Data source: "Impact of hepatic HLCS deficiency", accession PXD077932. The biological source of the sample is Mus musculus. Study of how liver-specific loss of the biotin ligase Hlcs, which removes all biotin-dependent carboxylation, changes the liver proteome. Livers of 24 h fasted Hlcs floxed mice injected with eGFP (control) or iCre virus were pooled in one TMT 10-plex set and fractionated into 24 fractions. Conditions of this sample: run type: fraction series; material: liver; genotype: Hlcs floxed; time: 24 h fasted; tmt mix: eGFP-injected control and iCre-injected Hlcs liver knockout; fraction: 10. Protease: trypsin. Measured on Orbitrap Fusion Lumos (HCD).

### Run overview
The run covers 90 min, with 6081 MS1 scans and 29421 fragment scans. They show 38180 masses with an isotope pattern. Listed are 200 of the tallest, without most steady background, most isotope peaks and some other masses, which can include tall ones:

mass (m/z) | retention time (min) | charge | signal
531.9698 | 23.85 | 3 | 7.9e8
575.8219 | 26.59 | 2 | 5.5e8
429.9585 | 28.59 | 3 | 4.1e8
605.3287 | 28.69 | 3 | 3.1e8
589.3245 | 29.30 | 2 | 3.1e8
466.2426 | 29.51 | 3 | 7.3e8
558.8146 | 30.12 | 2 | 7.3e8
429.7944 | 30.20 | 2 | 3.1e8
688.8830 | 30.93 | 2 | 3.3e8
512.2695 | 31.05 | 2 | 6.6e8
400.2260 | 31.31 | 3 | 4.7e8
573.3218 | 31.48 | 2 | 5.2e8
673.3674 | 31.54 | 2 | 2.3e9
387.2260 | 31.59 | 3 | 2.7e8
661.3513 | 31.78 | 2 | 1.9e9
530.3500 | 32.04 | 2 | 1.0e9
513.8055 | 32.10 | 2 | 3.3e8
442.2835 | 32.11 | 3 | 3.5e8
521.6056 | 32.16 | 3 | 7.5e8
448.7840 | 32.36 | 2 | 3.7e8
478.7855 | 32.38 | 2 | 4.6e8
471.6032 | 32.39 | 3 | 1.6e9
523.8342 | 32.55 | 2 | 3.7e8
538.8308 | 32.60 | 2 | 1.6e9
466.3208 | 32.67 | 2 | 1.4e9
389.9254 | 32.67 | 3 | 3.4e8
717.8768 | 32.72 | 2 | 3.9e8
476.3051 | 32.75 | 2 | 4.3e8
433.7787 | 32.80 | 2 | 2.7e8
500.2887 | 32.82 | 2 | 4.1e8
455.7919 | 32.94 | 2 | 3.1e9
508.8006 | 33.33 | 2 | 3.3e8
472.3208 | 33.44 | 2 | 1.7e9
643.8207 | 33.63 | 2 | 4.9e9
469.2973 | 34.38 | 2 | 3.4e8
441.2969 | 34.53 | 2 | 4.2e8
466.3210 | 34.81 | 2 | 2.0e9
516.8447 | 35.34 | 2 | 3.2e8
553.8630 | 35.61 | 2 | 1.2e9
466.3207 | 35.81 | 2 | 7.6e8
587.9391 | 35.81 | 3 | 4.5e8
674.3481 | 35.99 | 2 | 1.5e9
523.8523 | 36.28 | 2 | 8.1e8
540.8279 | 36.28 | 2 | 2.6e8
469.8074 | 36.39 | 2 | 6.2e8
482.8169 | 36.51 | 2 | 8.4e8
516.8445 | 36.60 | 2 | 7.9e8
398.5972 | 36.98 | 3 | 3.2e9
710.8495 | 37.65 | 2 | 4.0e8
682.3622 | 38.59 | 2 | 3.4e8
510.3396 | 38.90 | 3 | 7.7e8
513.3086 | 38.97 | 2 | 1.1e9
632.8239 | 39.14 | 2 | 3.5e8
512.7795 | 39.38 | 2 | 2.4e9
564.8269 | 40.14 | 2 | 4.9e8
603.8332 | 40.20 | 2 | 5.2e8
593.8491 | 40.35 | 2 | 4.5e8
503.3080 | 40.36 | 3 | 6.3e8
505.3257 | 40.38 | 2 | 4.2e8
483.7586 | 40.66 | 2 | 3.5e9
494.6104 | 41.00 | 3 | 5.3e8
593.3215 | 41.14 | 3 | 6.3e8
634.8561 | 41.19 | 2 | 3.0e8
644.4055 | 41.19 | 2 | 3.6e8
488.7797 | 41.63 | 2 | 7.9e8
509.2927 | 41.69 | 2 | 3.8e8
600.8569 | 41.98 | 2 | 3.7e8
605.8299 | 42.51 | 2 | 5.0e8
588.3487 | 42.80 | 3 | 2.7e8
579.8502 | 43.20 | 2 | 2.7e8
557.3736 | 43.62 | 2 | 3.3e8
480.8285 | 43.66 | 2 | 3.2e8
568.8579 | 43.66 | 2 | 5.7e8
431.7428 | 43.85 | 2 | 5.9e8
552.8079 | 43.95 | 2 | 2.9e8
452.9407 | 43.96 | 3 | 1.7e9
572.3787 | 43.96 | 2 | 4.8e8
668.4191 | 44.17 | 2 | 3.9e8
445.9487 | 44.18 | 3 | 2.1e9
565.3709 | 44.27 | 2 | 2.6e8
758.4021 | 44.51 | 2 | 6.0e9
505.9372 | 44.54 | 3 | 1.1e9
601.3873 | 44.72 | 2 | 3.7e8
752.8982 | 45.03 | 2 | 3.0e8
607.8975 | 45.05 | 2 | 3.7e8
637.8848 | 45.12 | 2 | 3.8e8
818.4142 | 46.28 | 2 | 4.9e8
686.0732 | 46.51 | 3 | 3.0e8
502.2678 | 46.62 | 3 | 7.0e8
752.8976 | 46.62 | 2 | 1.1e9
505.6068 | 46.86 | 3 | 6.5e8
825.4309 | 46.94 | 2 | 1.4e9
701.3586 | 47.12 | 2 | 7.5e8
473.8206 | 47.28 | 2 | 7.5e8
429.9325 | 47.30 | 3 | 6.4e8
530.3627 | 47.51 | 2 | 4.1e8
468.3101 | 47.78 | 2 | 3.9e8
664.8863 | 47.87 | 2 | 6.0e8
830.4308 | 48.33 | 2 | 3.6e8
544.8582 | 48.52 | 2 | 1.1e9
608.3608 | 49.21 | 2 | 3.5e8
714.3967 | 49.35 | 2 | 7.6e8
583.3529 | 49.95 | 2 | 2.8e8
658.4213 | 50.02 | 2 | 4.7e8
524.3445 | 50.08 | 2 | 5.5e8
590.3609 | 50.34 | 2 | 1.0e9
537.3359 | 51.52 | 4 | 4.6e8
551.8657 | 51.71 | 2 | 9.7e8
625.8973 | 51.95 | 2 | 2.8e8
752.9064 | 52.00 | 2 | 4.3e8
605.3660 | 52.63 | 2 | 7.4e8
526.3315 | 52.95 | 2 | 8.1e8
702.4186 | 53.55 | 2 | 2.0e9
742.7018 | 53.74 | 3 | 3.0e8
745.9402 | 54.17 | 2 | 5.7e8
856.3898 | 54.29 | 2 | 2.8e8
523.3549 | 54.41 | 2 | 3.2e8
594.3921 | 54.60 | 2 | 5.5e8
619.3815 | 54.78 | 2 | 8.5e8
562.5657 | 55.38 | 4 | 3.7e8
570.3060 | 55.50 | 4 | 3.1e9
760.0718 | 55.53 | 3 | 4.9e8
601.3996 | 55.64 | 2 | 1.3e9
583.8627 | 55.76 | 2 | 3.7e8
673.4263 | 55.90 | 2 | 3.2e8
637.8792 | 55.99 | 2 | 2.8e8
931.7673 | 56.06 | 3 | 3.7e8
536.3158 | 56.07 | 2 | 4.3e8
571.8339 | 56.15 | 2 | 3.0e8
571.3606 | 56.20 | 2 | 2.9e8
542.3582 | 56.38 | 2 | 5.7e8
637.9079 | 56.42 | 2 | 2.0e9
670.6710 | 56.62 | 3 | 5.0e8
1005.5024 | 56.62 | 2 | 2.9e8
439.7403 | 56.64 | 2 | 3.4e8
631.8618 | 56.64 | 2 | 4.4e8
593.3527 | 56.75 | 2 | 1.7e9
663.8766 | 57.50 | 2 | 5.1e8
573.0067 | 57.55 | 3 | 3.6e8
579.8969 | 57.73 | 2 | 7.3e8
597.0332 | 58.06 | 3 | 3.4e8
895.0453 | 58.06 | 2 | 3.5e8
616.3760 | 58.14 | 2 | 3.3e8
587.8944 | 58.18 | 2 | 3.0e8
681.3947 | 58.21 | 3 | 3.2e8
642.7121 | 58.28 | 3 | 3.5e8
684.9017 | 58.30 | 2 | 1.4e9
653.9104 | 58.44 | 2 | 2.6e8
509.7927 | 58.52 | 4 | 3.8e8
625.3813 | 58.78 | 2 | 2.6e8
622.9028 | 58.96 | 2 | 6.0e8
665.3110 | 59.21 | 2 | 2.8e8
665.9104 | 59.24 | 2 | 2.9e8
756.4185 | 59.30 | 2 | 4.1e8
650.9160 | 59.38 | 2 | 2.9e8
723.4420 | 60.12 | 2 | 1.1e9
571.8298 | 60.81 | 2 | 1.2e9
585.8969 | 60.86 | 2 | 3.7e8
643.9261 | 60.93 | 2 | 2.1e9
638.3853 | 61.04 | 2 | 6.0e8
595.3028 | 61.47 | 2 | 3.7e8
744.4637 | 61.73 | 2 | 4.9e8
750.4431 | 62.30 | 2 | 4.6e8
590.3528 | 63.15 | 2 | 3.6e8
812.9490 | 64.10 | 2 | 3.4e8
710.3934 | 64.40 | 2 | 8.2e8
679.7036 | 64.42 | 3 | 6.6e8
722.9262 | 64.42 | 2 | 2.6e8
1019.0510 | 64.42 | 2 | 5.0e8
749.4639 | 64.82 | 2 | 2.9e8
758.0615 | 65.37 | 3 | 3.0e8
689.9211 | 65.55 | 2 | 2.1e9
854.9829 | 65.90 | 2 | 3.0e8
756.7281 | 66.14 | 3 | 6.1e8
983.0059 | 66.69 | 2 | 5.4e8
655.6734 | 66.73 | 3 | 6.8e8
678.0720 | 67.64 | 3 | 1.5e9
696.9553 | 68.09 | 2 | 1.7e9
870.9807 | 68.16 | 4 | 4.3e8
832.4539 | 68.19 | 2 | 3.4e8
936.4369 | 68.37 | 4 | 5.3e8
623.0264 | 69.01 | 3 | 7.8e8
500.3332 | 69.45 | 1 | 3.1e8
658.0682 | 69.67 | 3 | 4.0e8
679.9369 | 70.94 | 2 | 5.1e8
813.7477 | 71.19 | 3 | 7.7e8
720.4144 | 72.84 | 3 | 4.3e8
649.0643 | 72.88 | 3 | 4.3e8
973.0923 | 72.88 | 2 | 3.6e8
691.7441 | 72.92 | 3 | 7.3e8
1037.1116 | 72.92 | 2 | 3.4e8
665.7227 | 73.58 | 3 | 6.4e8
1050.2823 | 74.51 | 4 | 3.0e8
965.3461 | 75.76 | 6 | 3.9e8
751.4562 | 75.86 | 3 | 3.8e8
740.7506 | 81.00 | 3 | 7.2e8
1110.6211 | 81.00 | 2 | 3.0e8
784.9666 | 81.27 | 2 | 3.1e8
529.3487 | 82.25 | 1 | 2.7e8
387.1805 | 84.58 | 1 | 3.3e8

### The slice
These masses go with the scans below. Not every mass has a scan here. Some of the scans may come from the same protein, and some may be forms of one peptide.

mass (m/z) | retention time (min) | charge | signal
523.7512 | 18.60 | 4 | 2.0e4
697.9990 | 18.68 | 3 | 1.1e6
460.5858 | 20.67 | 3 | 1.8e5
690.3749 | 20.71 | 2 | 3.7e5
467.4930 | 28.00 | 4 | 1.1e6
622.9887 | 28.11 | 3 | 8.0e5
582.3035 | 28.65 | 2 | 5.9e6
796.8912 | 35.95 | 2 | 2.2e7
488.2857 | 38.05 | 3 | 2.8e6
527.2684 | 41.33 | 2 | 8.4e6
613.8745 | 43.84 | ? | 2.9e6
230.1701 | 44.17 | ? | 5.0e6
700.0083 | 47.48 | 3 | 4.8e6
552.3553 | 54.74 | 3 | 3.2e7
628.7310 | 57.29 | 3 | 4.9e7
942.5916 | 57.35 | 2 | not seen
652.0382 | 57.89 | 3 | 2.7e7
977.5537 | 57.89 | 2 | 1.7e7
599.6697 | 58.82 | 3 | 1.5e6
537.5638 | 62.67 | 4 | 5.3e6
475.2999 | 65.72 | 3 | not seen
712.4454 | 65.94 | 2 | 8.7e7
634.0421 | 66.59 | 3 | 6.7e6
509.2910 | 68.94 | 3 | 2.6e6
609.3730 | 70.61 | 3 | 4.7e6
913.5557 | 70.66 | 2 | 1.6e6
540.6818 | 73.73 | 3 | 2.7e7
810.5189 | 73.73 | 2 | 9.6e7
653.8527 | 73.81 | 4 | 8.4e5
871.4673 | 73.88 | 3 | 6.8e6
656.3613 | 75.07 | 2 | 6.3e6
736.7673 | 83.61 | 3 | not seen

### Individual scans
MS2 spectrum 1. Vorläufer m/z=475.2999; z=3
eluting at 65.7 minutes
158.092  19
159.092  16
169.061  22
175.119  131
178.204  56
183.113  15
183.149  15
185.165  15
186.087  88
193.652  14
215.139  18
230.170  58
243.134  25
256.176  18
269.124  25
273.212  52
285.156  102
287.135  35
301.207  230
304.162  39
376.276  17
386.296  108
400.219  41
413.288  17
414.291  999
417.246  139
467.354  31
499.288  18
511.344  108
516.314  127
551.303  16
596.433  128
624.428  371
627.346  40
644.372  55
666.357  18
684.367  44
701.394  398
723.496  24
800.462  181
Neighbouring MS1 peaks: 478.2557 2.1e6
Matched peaks: y1-NH3 = 158.09; y1 = 175.12; internal GQ = 186.09; internal LE-CO = 215.14; intact tag = 230.17; internal LE = 243.13; a1 = 273.21; internal VGQ = 285.16; y2-NH3 = 287.14; b1 = 301.21; y2 = 304.16; a2 = 386.30; y3-NH3 = 400.22; b2 = 414.29; y3 = 417.25; y4-NH3 = 499.29; b3 = 511.34; y4 = 516.31; a4 = 596.43; b4 = 624.43; y5-NH3 = 627.35; y5 = 644.37; y6-NH3 = 684.37; y6 = 701.39; b5 = 723.50; y7 = 800.46
First choice: (+229.16)-AIPIVGQVLER
Estimated probability: 99%

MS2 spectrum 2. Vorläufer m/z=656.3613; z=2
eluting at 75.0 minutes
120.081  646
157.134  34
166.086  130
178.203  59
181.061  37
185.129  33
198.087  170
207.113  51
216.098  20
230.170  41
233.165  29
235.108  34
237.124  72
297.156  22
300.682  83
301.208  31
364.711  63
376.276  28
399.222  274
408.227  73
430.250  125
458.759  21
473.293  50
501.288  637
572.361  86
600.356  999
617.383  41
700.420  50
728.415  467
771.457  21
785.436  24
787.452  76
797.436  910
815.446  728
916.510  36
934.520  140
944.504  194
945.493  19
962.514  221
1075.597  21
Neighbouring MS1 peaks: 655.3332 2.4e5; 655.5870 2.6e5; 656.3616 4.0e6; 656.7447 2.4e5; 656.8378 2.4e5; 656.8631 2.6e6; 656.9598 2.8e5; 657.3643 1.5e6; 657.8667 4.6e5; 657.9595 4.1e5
Matched peaks: Imm-F = 120.08; internal LA-CO = 157.13; y1 = 166.09; internal LA = 185.13; internal QS-H2O = 198.09; internal SF-CO = 207.11; internal QS = 216.10; intact tag = 230.17; internal SF = 235.11; y2 = 237.12; b1 = 301.21; b2 = 430.25; a3 = 473.29; b3 = 501.29; a4 = 572.36; b4 = 600.36; a5 = 700.42; b5 = 728.42; a6 = 787.45; b6-H2O = 797.44; b6 = 815.45; a7 = 934.52; b7-H2O = 944.50; b7-NH3 = 945.49; b7 = 962.51; b8 = 1075.60
First choice: (+229.16)-AEAVQSFLAF
Estimated probability: 99%

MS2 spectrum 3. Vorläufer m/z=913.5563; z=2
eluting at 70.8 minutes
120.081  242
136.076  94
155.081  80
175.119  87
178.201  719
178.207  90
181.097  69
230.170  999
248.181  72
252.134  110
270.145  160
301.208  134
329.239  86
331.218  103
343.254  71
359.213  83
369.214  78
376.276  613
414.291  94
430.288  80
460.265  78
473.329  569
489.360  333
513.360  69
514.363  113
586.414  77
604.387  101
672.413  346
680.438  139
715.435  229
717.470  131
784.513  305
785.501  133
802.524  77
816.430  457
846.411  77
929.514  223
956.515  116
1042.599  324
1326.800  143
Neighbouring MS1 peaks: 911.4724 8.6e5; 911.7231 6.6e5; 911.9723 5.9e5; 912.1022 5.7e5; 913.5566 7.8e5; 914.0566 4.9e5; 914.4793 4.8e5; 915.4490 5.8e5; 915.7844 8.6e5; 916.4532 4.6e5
Matched peaks: intact tag = 230.17; a1 = 331.22; b1 = 359.21; y1 = 376.28; b2 = 460.27; y2 = 473.33; y3 = 586.41; y5 = 784.51; b5 = 816.43; b6 = 929.51; b7 = 1042.60
First choice: (+229.16)-ETLQDLLPTLPK(+229.16)
Estimated probability: 99%

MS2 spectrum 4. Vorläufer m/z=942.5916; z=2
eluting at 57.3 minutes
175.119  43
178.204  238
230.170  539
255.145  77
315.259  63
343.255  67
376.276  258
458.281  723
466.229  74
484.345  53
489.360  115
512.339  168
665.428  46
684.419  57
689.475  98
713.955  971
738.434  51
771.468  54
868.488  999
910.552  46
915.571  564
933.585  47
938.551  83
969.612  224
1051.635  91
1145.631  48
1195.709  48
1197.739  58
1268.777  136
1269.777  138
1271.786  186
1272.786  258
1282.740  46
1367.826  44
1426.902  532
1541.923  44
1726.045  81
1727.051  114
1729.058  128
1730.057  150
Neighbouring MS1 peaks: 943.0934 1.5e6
Matched peaks: intact tag = 230.17; a1 = 315.26; b1 = 343.26; y1 = 376.28; b2 = 458.28; y2 = 489.36; internal PGK(+229.16) = 512.34; y8^2 = 665.43; y4 = 689.48; y9^2 = 713.96; internal PGK(+229.16)PE = 738.43; y10^2 = 771.47; y6 = 915.57; prec-H2O^2 = 933.59; b5 = 969.61; b7 = 1195.71; b8 = 1282.74; y9 = 1426.90; y10 = 1541.92
First choice: (+229.16)-LDPGK(+229.16)PESILK(+229.16)
Estimated probability: 99%

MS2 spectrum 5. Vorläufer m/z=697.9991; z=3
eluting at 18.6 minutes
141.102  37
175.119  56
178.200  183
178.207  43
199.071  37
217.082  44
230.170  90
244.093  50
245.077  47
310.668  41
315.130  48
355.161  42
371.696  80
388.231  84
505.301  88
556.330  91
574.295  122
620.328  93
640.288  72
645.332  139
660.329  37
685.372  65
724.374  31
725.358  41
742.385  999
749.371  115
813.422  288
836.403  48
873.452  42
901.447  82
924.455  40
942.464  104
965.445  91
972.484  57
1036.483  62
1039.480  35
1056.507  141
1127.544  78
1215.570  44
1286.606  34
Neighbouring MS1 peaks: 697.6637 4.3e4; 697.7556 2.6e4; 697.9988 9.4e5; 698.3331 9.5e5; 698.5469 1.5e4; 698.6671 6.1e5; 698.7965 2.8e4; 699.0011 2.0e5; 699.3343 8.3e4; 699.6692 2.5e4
Matched peaks: y1 = 175.12; internal ES-H2O = 199.07; internal ES = 217.08; intact tag = 230.17; internal NE = 244.09; internal DE = 245.08; b3^2 = 310.67; internal EAN = 315.13; internal PAGE = 355.16; y8^2 = 371.70; y4 = 388.23; b2 = 505.30; b3-CH4SO = 556.33; y6 = 574.30; b3 = 620.33; b9^2 = 640.29; y7 = 645.33; b4-CH4SO = 685.37; y8-H2O = 724.37; y8-NH3 = 725.36; y8 = 742.39; b4 = 749.37; y9 = 813.42; b5 = 836.40; b6-CH4SO = 901.45; y10-H2O = 924.46; y10 = 942.46; b6 = 965.45; b7-CH4SO = 972.48; b7 = 1036.48; y11-NH3 = 1039.48; y11 = 1056.51; y12 = 1127.54; b9-CH4SO = 1215.57; b10-CH4SO = 1286.61
First choice: K(+229.16)M(+15.99)DESEANEAPAGEAAAR
Estimated probability: 95%
Also possible: (+229.16)-KM(+15.99)DESEANEAPAGEAAAR (confidence 5%)
The fragments leave the site open.

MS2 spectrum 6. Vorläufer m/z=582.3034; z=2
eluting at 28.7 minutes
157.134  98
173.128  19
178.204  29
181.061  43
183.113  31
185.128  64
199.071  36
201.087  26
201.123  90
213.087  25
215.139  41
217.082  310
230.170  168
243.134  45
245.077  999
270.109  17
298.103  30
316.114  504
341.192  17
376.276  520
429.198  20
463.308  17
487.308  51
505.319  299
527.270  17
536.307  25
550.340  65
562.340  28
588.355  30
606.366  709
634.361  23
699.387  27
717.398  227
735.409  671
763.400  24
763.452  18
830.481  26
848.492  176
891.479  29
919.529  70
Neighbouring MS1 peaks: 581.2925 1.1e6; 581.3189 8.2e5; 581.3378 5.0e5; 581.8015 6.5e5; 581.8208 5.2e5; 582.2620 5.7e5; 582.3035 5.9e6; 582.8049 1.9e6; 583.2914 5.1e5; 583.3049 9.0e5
Matched peaks: internal AL-CO = 157.13; internal AL = 185.13; internal EA = 201.09; internal LE-CO = 215.14; a2 = 217.08; intact tag = 230.17; internal LE = 243.13; b2 = 245.08; b3-H2O = 298.10; b3 = 316.11; y1 = 376.28; b4 = 429.20; y2-H2O = 487.31; y2 = 505.32; y3-H2O = 588.36; y3 = 606.37; y4-H2O = 717.40; y4 = 735.41; y5-H2O = 830.48; y5 = 848.49; y6 = 919.53
First choice: DEALETEK(+229.16)
Estimated probability: 99%

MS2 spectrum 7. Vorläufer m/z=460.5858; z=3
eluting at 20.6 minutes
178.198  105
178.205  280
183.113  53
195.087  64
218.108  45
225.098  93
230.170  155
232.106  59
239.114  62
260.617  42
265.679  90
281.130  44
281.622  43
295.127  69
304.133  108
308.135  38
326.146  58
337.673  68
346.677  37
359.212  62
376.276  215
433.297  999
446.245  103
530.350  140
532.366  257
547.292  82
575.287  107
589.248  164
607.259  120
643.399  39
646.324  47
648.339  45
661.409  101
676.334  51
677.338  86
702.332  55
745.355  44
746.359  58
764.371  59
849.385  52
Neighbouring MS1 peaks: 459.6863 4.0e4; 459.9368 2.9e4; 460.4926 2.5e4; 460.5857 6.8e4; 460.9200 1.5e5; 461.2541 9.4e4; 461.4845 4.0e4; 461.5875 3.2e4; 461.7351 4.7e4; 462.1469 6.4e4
Matched peaks: intact tag = 230.17; y3^2 = 265.68; b1 = 359.21; y1 = 376.28; y2 = 433.30; b2 = 446.25; y3 = 530.35; b3 = 547.29; a4 = 648.34; b4 = 676.33; b5-H2O = 745.36
First choice: (+229.16)-ESTESSPGK(+229.16)
Estimated probability: 99%

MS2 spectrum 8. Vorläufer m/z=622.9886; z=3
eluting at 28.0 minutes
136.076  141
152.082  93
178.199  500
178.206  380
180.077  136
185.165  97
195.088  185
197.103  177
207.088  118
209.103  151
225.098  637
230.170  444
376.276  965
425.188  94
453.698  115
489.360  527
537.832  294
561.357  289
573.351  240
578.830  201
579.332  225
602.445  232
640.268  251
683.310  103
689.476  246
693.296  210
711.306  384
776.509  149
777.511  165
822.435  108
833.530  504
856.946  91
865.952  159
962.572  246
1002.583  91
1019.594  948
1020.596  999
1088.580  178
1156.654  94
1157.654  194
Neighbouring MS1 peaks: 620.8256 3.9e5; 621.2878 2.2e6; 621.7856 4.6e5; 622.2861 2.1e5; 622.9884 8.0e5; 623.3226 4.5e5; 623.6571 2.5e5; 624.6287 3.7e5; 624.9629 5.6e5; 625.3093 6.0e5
Matched peaks: internal HG = 195.09; a2 = 197.10; b2-H2O = 207.09; internal AH = 209.10; b2 = 225.10; intact tag = 230.17; y1 = 376.28; y2 = 489.36; y9^2 = 578.83; y9^2 13C = 579.33; y3 = 602.45; b7 = 640.27; a8 = 683.31; y4 = 689.48; b8-H2O = 693.30; b8 = 711.31; y5 = 776.51; y6 = 833.53; y7 = 962.57; y8 = 1019.59; y8 13C = 1020.60; y9 = 1156.65
First choice: HSSAAADAHGEGSSLLK(+229.16)
Estimated probability: 99%

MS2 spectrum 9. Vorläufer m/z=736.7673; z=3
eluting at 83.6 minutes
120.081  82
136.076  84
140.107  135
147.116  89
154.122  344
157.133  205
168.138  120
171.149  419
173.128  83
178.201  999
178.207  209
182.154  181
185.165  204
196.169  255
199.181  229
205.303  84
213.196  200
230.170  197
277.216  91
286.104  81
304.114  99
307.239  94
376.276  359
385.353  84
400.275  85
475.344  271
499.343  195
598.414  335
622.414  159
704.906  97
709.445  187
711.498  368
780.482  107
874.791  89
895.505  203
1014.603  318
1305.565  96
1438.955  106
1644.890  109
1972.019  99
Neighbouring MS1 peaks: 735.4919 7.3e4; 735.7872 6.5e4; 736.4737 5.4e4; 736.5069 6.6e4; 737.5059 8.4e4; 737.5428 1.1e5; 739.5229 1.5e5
Matched peaks: Imm-F = 120.08; intact tag = 230.17; internal TSD-H2O = 286.10; internal TSD = 304.11; y1 = 376.28; b2 = 400.28; y2 = 475.34; b3 = 499.34; b4 = 598.41; y3 = 622.41; y4 = 709.45; b5 = 711.50; y5 = 780.48; y6 = 895.51; b8 = 1014.60
First choice: (+229.16)-VAVVITSDVTVDASFVK(+229.16)
Estimated probability: 99%

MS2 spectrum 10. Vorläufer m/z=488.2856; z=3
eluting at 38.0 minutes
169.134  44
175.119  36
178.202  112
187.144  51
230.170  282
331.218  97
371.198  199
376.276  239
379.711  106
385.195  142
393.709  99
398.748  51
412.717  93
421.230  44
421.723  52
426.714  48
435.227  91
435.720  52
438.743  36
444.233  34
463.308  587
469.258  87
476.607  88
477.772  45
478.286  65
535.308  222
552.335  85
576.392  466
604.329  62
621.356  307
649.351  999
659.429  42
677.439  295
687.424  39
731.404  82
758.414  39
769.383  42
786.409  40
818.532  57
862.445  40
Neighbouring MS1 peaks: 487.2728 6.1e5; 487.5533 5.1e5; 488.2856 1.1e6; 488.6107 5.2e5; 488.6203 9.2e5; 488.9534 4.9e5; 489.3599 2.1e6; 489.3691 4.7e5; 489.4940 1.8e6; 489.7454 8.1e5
Matched peaks: intact tag = 230.17; b1 = 331.22; y1 = 376.28; b5-NH3^2 = 385.20; b5^2 = 393.71; y5-H2O^2 = 398.75; b6-H2O^2 = 435.23; b6-NH3^2 = 435.72; b6^2 = 444.23; y2 = 463.31; b2 = 478.29; b3 = 535.31; y3 = 576.39; a4 = 621.36; b4 = 649.35; y4-H2O = 659.43; y4 = 677.44; a5 = 758.41; b5-NH3 = 769.38; b5 = 786.41
First choice: (+229.16)-TFGNHTLSK(+229.16)
Estimated probability: 99%

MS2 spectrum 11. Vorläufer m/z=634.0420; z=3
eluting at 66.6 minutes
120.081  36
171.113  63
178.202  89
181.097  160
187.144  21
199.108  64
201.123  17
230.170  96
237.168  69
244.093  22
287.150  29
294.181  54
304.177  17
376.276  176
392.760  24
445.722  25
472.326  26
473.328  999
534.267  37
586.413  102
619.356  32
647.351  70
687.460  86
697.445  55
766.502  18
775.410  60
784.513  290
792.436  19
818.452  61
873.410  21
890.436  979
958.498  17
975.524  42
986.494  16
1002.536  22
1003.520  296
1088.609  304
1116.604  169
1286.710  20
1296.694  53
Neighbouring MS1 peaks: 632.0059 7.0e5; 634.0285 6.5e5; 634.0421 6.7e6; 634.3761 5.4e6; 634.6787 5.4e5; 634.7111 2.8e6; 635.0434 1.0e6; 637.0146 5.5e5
Against scan 3, the neutral mass is about 74.01 Da heavier. Shared peaks include scan 3's y1, y2, y3 and y5. Shifted by that mass: that scan's b2 to 534.27 (b4 here), b5 to 890.44 (b7 here), b6 to 1003.52 (b8 here), b7 to 1116.60 (b9 here).
Matched peaks: Imm-F = 120.08; internal PT-CO = 171.11; internal PT-H2O = 181.10; internal PT = 199.11; intact tag = 230.17; y2^2 = 237.17; internal QD = 244.09; b2-NH3 = 287.15; b2 = 304.18; y1 = 376.28; y5^2 = 392.76; b7^2 = 445.72; y2 = 473.33; b4 = 534.27; y3 = 586.41; a5 = 619.36; b5 = 647.35; y4 = 687.46; y5-H2O = 766.50; b6 = 775.41; y5 = 784.51; b7-NH3 = 873.41; b7 = 890.44; a8 = 975.52; b8-NH3 = 986.49; b8 = 1003.52; a9 = 1088.61; b9 = 1116.60; b11-H2O = 1296.69
First choice: FRETLQDLLPTLPK(+229.16)
Estimated probability: 99%

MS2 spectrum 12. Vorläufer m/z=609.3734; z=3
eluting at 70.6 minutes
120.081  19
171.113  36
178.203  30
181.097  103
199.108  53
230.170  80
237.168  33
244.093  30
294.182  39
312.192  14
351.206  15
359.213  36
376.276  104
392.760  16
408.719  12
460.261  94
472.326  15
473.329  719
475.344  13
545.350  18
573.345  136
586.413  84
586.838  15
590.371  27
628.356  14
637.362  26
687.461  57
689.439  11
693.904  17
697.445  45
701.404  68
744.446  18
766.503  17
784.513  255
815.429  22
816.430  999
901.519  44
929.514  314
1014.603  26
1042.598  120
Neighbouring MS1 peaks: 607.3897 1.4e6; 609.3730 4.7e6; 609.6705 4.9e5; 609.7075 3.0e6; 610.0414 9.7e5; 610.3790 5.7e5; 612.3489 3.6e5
The same neutral mass as scan 3, at another charge and at about the same time. The peaks in common include scan 3's b2, b5, b6, b7, y1, y2, y3 and y5.
Matched peaks: internal PT-CO = 171.11; internal PT-H2O = 181.10; internal PT = 199.11; intact tag = 230.17; y2^2 = 237.17; internal QD = 244.09; internal LPT-H2O = 294.18; internal LPT = 312.19; b1 = 359.21; y1 = 376.28; y5^2 = 392.76; b2 = 460.26; y2 = 473.33; a3 = 545.35; b3 = 573.35; y3 = 586.41; y4 = 687.46; b4 = 701.40; y5-H2O = 766.50; y5 = 784.51; b5 = 816.43; a6 = 901.52; b6 = 929.51; a7 = 1014.60; b7 = 1042.60
First choice: (+229.16)-ETLQDLLPTLPK(+229.16)
Estimated probability: 99%

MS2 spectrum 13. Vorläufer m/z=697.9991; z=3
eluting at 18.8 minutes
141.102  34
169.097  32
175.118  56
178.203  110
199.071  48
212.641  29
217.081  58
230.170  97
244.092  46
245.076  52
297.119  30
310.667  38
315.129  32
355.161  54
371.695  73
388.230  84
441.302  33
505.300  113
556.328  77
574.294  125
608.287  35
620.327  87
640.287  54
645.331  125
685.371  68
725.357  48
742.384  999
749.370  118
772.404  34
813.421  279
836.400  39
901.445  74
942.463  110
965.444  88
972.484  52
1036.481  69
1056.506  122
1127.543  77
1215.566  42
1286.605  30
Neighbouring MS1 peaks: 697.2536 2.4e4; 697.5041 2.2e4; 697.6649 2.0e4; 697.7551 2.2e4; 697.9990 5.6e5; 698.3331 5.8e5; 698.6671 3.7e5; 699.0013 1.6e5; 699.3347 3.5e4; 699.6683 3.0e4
Same precursor as scan 5 and at about the same time. Recurring here: that scan's y6, y7, y8, y8^2, y9, y10, y11 and y12.
Matched peaks: internal AP-CO = 141.10; internal AP = 169.10; y1 = 175.12; internal ES-H2O = 199.07; internal ES = 217.08; intact tag = 230.17; internal NE = 244.09; internal DE = 245.08; internal EAN-H2O = 297.12; b3^2 = 310.67; internal EAN = 315.13; internal PAGE = 355.16; y8^2 = 371.70; y4 = 388.23; b2-CH4SO = 441.30; b2 = 505.30; b3-CH4SO = 556.33; y6 = 574.29; b3 = 620.33; b9^2 = 640.29; y7 = 645.33; b4-CH4SO = 685.37; y8-NH3 = 725.36; y8 = 742.38; b4 = 749.37; b5-CH4SO = 772.40; y9 = 813.42; b5 = 836.40; b6-CH4SO = 901.45; y10 = 942.46; b6 = 965.44; b7-CH4SO = 972.48; b7 = 1036.48; y11 = 1056.51; y12 = 1127.54; b9-CH4SO = 1215.57; b10-CH4SO = 1286.61
First choice: K(+229.16)M(+15.99)DESEANEAPAGEAAAR
Estimated probability: 95%

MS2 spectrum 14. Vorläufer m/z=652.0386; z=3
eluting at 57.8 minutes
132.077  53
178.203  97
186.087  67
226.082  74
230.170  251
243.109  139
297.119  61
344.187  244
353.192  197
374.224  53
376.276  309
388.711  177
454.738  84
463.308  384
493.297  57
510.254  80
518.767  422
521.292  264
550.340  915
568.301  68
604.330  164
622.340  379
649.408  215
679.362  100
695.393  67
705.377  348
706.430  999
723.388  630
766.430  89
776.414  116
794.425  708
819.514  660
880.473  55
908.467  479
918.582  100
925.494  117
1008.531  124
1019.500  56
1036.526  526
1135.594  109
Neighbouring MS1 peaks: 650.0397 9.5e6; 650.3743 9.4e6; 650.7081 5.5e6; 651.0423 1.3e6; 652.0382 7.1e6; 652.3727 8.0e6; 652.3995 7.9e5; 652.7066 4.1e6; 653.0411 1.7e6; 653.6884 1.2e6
Matched peaks: internal AN = 186.09; intact tag = 230.17; internal NQ = 243.11; b2 = 374.22; y1 = 376.28; y2 = 463.31; a3 = 493.30; b3 = 521.29; y3 = 550.34; b4-H2O = 604.33; b4 = 622.34; y4 = 649.41; a5 = 695.39; b5-H2O = 705.38; y5 = 706.43; b5 = 723.39; a6 = 766.43; b6-H2O = 776.41; b6 = 794.43; y6 = 819.51; a7 = 880.47; b7 = 908.47; y7 = 918.58; a8 = 1008.53; b8-NH3 = 1019.50; b8 = 1036.53; b9 = 1135.59
First choice: (+229.16)-SGFTTANQVLGVSSK(+229.16)
Estimated probability: 99%

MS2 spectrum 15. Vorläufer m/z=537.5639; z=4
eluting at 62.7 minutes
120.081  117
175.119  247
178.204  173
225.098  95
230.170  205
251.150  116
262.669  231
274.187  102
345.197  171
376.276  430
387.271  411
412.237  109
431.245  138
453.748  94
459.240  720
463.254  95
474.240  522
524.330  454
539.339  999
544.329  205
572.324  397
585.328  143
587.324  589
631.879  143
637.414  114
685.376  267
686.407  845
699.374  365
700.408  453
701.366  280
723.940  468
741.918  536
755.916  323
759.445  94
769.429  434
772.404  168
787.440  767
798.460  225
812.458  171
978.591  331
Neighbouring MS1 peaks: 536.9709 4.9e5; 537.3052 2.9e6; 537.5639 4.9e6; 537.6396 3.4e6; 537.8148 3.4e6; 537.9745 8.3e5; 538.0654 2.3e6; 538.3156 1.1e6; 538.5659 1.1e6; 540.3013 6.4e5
Matched peaks: y1 = 175.12; intact tag = 230.17; internal LH = 251.15; y4^2 = 262.67; y2 = 274.19; b1 = 345.20; y3 = 387.27; a2 = 431.25; b2 = 459.24; y4 = 524.33; a3 = 544.33; b3 = 572.32; b8^2 = 585.33; y10^2 = 631.88; y5 = 637.41; b10^2 = 699.37; b4 = 701.37; y12^2 = 723.94; b11^2 = 755.92; b5 = 772.40; b12^2 = 812.46; y8 = 978.59
First choice: (+229.16)-DNLEALQRPMLLHLVR
Estimated probability: 99%

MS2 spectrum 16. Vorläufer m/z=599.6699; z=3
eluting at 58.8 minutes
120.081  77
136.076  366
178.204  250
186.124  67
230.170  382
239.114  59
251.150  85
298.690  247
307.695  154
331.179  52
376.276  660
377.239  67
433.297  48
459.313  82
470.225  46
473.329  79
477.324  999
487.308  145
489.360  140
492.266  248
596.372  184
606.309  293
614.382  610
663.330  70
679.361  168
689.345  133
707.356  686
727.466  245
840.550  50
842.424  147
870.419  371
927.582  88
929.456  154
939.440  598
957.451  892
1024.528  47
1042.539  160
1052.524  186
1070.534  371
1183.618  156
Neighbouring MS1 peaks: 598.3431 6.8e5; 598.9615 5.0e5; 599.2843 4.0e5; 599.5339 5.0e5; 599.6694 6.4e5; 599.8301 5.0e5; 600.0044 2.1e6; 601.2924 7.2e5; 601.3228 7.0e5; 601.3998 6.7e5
Matched peaks: Imm-F = 120.08; Imm-Y = 136.08; intact tag = 230.17; internal HT = 239.11; internal LH = 251.15; y3-H2O^2 = 298.69; y3^2 = 307.70; y1 = 376.28; b1 = 377.24; y2-H2O = 459.31; y2 = 477.32; b2 = 492.27; y3-H2O = 596.37; b3 = 606.31; y3 = 614.38; a4 = 679.36; b4-H2O = 689.35; b4 = 707.36; y4 = 727.47; y5 = 840.55; a5 = 842.42; b5 = 870.42; y6 = 927.58; a6 = 929.46; b6-H2O = 939.44; b6 = 957.45; a7 = 1042.54; b7-H2O = 1052.52; b7 = 1070.53; b8 = 1183.62
First choice: (+229.16)-FDNTYSLLHTK(+229.16)
Estimated probability: 99%

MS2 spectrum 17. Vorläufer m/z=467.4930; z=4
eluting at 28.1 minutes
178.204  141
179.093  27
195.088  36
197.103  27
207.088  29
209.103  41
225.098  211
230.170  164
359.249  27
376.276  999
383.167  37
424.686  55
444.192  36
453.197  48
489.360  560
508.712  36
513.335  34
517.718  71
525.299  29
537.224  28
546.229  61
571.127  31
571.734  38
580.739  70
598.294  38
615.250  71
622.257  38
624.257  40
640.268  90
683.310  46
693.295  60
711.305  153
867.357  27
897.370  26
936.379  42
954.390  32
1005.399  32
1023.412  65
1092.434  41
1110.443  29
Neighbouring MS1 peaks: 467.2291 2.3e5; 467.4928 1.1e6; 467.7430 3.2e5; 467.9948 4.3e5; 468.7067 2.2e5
Same neutral mass as scan 8, in a different charge state and at about the same time. The peaks in common include that scan's b2, b7, b8, y1 and y2.
Matched peaks: internal HG = 195.09; a2 = 197.10; b2-H2O = 207.09; internal AH = 209.10; b2 = 225.10; intact tag = 230.17; y1-NH3 = 359.25; y1 = 376.28; b4 = 383.17; b9^2 = 424.69; b10-H2O^2 = 444.19; b10^2 = 453.20; y2 = 489.36; b11-H2O^2 = 508.71; b11^2 = 517.72; b12-H2O^2 = 537.22; b12^2 = 546.23; b13-H2O^2 = 580.74; b7-H2O = 622.26; b14-H2O^2 = 624.26; b7 = 640.27; a8 = 683.31; b8-H2O = 693.30; b8 = 711.31
First choice: HSSAAADAHGEGSSLLK(+229.16)
Estimated probability: 99%

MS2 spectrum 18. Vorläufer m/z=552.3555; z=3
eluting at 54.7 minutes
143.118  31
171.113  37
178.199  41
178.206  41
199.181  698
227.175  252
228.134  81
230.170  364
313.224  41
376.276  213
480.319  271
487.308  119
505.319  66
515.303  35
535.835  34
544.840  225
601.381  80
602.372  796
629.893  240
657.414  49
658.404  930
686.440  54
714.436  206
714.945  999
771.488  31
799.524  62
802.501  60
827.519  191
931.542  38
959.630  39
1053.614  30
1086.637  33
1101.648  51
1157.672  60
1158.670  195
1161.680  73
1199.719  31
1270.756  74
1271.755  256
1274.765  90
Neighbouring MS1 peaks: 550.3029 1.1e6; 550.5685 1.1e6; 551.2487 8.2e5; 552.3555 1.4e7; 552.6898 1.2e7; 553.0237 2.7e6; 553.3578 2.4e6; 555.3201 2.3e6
Matched peaks: internal LG-CO = 143.12; internal LG = 171.11; a2 = 199.18; b2 = 227.18; internal LGG = 228.13; intact tag = 230.17; y1 = 376.28; y4^2 = 480.32; y2-H2O = 487.31; y2 = 505.32; y5-H2O^2 = 535.84; y5^2 = 544.84; y6^2 = 601.38; y3 = 602.37; y7^2 = 629.89; internal GLEK(+229.16) = 657.41; y8^2 = 658.40; y9^2 = 714.95; y10^2 = 771.49; y4 = 959.63
First choice: LILGGLEK(+229.16)PEK(+229.16)
Estimated probability: 99%

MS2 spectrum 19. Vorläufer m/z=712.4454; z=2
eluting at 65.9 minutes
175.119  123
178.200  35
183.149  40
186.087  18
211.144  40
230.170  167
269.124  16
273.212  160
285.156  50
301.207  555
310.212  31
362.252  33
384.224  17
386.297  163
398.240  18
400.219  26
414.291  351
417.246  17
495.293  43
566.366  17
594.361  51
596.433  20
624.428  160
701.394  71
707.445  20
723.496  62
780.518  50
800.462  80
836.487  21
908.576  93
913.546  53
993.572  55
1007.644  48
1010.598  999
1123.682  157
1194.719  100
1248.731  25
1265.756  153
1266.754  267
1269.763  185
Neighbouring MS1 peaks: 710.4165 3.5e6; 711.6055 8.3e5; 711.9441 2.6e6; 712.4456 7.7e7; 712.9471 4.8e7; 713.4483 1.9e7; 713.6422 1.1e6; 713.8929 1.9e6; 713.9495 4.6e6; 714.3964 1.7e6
Same neutral mass as scan 1, at another charge and at about the same time. Shared peaks include scan 1's b1, b2, b4, b5, y1, y3, y6 and y7.
Matched peaks: y1 = 175.12; internal IP-CO = 183.15; internal GQ = 186.09; internal IP = 211.14; intact tag = 230.17; a1 = 273.21; internal VGQ = 285.16; b1 = 301.21; internal PIV = 310.21; internal VGQV = 384.22; a2 = 386.30; internal IVGQ = 398.24; y3-NH3 = 400.22; b2 = 414.29; y3 = 417.25; internal PIVGQ = 495.29; internal PIVGQV = 594.36; a4 = 596.43; b4 = 624.43; y6 = 701.39; b5 = 723.50; b6 = 780.52; y7 = 800.46; b7 = 908.58; y8 = 913.55; y9-NH3 = 993.57; b8 = 1007.64; y9 = 1010.60; y10 = 1123.68
First choice: (+229.16)-AIPIVGQVLER
Estimated probability: 99%

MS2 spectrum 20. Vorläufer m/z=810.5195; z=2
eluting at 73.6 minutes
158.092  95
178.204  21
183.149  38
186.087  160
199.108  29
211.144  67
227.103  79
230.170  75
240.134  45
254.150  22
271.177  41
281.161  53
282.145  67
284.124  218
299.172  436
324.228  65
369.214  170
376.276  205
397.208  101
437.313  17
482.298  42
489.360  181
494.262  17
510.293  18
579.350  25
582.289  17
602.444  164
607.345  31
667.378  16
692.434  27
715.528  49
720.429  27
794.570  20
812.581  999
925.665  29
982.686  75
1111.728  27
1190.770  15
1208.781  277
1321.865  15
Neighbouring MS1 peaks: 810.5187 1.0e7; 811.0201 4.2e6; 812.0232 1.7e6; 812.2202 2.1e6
Matched peaks: a2 = 158.09; internal LP-CO = 183.15; b2 = 186.09; internal PE-CO = 199.11; internal LP = 211.14; internal PE = 227.10; intact tag = 230.17; a3 = 271.18; b3-H2O = 281.16; b3-NH3 = 282.15; internal PEG = 284.12; b3 = 299.17; internal LLP = 324.23; y1 = 376.28; internal LPEG = 397.21; internal IPLL = 437.31; y2 = 489.36; internal PEGIP = 494.26; y3 = 602.44; internal PEGIPL = 607.35; y4 = 715.53; y5 = 812.58; y6 = 925.67; y7 = 982.69; y8 = 1111.73; y9-H2O = 1190.77; y9 = 1208.78; y10 = 1321.87
First choice: NALLPEGIPLLLK(+229.16)
Estimated probability: 99%

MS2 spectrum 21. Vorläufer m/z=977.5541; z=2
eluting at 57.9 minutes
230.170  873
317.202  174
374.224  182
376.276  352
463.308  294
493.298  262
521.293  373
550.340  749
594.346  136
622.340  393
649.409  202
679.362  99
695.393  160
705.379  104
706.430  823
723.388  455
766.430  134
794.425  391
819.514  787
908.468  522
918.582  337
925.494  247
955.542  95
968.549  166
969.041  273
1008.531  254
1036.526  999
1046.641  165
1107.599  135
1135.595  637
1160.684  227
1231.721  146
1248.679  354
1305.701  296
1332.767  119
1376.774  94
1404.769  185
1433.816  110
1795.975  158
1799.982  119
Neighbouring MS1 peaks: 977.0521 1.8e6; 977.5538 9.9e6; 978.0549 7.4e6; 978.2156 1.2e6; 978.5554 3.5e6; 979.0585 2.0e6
Same neutral mass as scan 14, at another charge and at about the same time. Recurring here: that scan's b9, y1, y2, y3, y4, y5, y6 and y7.
Matched peaks: intact tag = 230.17; b1 = 317.20; b2 = 374.22; y1 = 376.28; y2 = 463.31; a3 = 493.30; b3 = 521.29; y3 = 550.34; a4 = 594.35; b4 = 622.34; y4 = 649.41; a5 = 695.39; b5-H2O = 705.38; y5 = 706.43; b5 = 723.39; a6 = 766.43; b6 = 794.43; y6 = 819.51; b7 = 908.47; y7 = 918.58; prec-H2O^2 = 968.55; prec-NH3^2 = 969.04; a8 = 1008.53; b8 = 1036.53; y8 = 1046.64; a9 = 1107.60; b9 = 1135.60; y9 = 1160.68; y10 = 1231.72; b10 = 1248.68; b11 = 1305.70; y11 = 1332.77; a12 = 1376.77; b12 = 1404.77; y12 = 1433.82
First choice: (+229.16)-SGFTTANQVLGVSSK(+229.16)
Estimated probability: 99%

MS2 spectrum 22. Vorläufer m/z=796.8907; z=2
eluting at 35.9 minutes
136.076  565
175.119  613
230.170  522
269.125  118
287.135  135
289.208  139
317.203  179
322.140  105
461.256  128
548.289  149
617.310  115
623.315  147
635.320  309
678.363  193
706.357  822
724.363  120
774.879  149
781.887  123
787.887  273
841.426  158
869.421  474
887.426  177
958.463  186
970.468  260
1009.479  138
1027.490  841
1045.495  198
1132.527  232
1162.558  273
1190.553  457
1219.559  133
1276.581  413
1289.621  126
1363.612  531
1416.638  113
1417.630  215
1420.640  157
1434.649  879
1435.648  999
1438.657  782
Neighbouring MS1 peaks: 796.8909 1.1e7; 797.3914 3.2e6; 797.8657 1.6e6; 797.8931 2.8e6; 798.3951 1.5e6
Matched peaks: Imm-Y = 136.08; y1 = 175.12; intact tag = 230.17; y2-NH3 = 287.14; a1 = 289.21; b1 = 317.20; internal SAY = 322.14; b3 = 461.26; b4 = 548.29; b5-H2O = 617.31; y5 = 623.32; b5 = 635.32; a6 = 678.36; b6 = 706.36; y6 = 724.36; prec-H2O^2 = 787.89; a7 = 841.43; b7 = 869.42; y7 = 887.43; y8 = 958.46; b8 = 970.47; b9-H2O = 1009.48; b9 = 1027.49; y9 = 1045.50; y10 = 1132.53; a10 = 1162.56; b10 = 1190.55; y11 = 1219.56; y12 = 1276.58; b11 = 1289.62
First choice: (+229.16)-SGSSSAYTGYVER
Estimated probability: 99%

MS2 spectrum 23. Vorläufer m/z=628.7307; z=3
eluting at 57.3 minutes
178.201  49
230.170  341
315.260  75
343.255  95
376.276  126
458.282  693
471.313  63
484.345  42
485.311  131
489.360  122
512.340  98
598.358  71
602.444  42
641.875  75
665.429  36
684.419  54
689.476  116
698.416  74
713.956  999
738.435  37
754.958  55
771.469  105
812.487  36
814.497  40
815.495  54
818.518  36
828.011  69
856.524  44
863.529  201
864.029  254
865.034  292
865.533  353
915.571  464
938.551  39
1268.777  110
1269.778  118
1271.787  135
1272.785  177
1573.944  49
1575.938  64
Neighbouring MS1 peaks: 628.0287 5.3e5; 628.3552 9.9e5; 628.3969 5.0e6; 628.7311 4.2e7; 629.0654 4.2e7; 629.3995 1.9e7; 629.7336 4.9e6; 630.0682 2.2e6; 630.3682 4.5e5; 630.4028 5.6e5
Same neutral mass as scan 4, at another charge and at about the same time. The peaks in common include that scan's b2, y1, y2, y4, y6, y8^2, y9^2 and y10^2.
Matched peaks: intact tag = 230.17; a1 = 315.26; b1 = 343.26; y1 = 376.28; b2 = 458.28; b5^2 = 485.31; y2 = 489.36; internal PGK(+229.16) = 512.34; b7^2 = 598.36; y3 = 602.44; b8^2 = 641.88; y8^2 = 665.43; y4 = 689.48; b9^2 = 698.42; y9^2 = 713.96; internal PGK(+229.16)PE = 738.44; b10^2 = 754.96; y10^2 = 771.47; y5 = 818.52; y6 = 915.57
First choice: (+229.16)-LDPGK(+229.16)PESILK(+229.16)
Estimated probability: 99%

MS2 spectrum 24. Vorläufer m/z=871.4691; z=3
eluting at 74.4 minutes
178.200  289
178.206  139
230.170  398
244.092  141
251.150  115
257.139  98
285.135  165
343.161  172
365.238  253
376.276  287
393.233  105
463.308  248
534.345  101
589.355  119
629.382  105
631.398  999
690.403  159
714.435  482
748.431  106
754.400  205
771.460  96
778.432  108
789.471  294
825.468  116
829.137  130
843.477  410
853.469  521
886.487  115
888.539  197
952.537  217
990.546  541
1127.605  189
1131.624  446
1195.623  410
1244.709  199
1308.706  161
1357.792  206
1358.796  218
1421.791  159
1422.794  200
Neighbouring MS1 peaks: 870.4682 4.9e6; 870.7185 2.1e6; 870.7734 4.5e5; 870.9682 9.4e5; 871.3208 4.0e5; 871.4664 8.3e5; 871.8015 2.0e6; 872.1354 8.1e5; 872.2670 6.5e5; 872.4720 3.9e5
Matched peaks: intact tag = 230.17; internal VQD = 343.16; a1 = 365.24; y1 = 376.28; b1 = 393.23; y2 = 463.31; y3 = 534.35; b3-CH4SO = 589.36; y4 = 631.40; b4-CH4SO = 690.40; y5-CH4SO = 714.44; b4 = 754.40; y5 = 778.43; b5-CH4SO = 789.47; a5 = 825.47; y6-CH4SO = 843.48; b5 = 853.47; b6-CH4SO = 888.54; b6 = 952.54; y7-CH4SO = 990.55; y8-CH4SO = 1127.61; b8-CH4SO = 1131.62; b8 = 1195.62; b9-CH4SO = 1244.71; b9 = 1308.71; b10-CH4SO = 1357.79; b10-CH4SO 13C = 1358.80; b10 = 1421.79; b10 13C = 1422.79
First choice: (+229.16)-YM(+15.99)LTVVQDILHFEM(+15.99)PASK(+229.16)
Estimated probability: 99%

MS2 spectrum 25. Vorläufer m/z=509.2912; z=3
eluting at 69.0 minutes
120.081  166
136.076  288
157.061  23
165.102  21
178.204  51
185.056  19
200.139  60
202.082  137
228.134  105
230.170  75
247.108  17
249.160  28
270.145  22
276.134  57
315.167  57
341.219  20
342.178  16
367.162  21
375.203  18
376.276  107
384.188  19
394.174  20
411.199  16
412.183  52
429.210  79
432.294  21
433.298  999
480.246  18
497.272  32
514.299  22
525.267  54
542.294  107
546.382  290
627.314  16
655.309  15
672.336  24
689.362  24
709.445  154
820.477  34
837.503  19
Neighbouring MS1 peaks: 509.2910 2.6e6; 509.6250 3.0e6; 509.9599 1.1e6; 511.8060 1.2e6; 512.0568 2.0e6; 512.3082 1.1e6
Matched peaks: Imm-F = 120.08; Imm-Y = 136.08; b2-NH3 = 185.06; internal NL-CO = 200.14; b2 = 202.08; internal NL = 228.13; intact tag = 230.17; internal FQ = 276.13; b3 = 315.17; internal LNI = 341.22; internal NLN = 342.18; internal NIF = 375.20; y1 = 376.28; b4-H2O = 411.20; b4-NH3 = 412.18; b4 = 429.21; y2 = 433.30; a5 = 514.30; b5-NH3 = 525.27; b5 = 542.29; y3 = 546.38; b6-NH3 = 672.34; b6 = 689.36; y4 = 709.45; y5-NH3 = 820.48; y5 = 837.50
First choice: SNLNIFQYIGK(+229.16)
Estimated probability: 99%

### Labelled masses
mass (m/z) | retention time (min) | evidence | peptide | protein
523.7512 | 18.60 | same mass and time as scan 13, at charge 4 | K(+229.16)M(+15.99)DESEANEAPAGEAAAR | Oxr1
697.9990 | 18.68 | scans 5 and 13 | K(+229.16)M(+15.99)DESEANEAPAGEAAAR | Oxr1
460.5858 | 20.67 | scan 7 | (+229.16)-ESTESSPGK(+229.16) | Nudt5
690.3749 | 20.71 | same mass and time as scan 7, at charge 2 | (+229.16)-ESTESSPGK(+229.16) | Nudt5
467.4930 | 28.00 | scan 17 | HSSAAADAHGEGSSLLK(+229.16) | Oxr1
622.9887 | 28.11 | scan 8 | HSSAAADAHGEGSSLLK(+229.16) | Oxr1
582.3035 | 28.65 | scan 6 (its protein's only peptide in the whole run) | DEALETEK(+229.16) | Actr1b (rests on one peptide)
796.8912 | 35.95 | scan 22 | (+229.16)-SGSSSAYTGYVER | Mttp
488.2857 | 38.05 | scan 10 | (+229.16)-TFGNHTLSK(+229.16) | Oxr1
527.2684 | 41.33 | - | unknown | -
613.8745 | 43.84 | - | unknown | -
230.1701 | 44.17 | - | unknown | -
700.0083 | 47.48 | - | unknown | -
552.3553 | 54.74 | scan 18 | LILGGLEK(+229.16)PEK(+229.16) | Mttp
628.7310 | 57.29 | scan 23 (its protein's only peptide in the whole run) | (+229.16)-LDPGK(+229.16)PESILK(+229.16) | Mesd (rests on one peptide)
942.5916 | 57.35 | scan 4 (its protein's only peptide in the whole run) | (+229.16)-LDPGK(+229.16)PESILK(+229.16) | Mesd (rests on one peptide)
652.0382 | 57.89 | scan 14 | (+229.16)-SGFTTANQVLGVSSK(+229.16) | Mttp
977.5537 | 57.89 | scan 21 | (+229.16)-SGFTTANQVLGVSSK(+229.16) | Mttp
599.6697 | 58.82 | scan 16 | (+229.16)-FDNTYSLLHTK(+229.16) | Sec14l4
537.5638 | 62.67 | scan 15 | (+229.16)-DNLEALQRPMLLHLVR | Mttp
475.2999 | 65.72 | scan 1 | (+229.16)-AIPIVGQVLER | Mttp
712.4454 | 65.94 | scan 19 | (+229.16)-AIPIVGQVLER | Mttp
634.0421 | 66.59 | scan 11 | FRETLQDLLPTLPK(+229.16) | Sec14l4
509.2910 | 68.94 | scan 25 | SNLNIFQYIGK(+229.16) | Mttp
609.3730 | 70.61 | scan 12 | (+229.16)-ETLQDLLPTLPK(+229.16) | Sec14l4
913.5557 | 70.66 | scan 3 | (+229.16)-ETLQDLLPTLPK(+229.16) | Sec14l4
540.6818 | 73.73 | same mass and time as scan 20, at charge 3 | NALLPEGIPLLLK(+229.16) | Mttp
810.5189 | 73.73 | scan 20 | NALLPEGIPLLLK(+229.16) | Mttp
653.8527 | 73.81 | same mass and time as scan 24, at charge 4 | (+229.16)-YM(+15.99)LTVVQDILHFEM(+15.99)PASK(+229.16) | Mttp
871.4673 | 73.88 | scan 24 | (+229.16)-YM(+15.99)LTVVQDILHFEM(+15.99)PASK(+229.16) | Mttp
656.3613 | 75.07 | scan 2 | (+229.16)-AEAVQSFLAF | Mttp
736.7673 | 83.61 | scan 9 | (+229.16)-VAVVITSDVTVDASFVK(+229.16) | Mttp

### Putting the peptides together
- Scans 1, 2, 9, 14, 15, 18, 19, 20, 21, 22, 24 and 25: 10 peptides of Microsomal triglyceride transfer protein large subunit (Mttp, O08601). These scans cover residues 114-129, 199-213, 286-296, 323-332, 456-466, 479-491, 573-590, 610-622, 645-655 and 781-797 of its 894 residues.
- Scans 3, 11, 12 and 16: 3 peptides of SEC14-like protein 4 (Sec14l4, Q8R0F9). These scans cover residues 19-32 and 365-375 of its 403 residues.
- Scans 5, 8, 10, 13 and 17: 3 peptides of Oxidation resistance protein 1 (Oxr1, Q4KMM3). These scans cover residues 524-540, 625-642 and 843-851 of its 866 residues.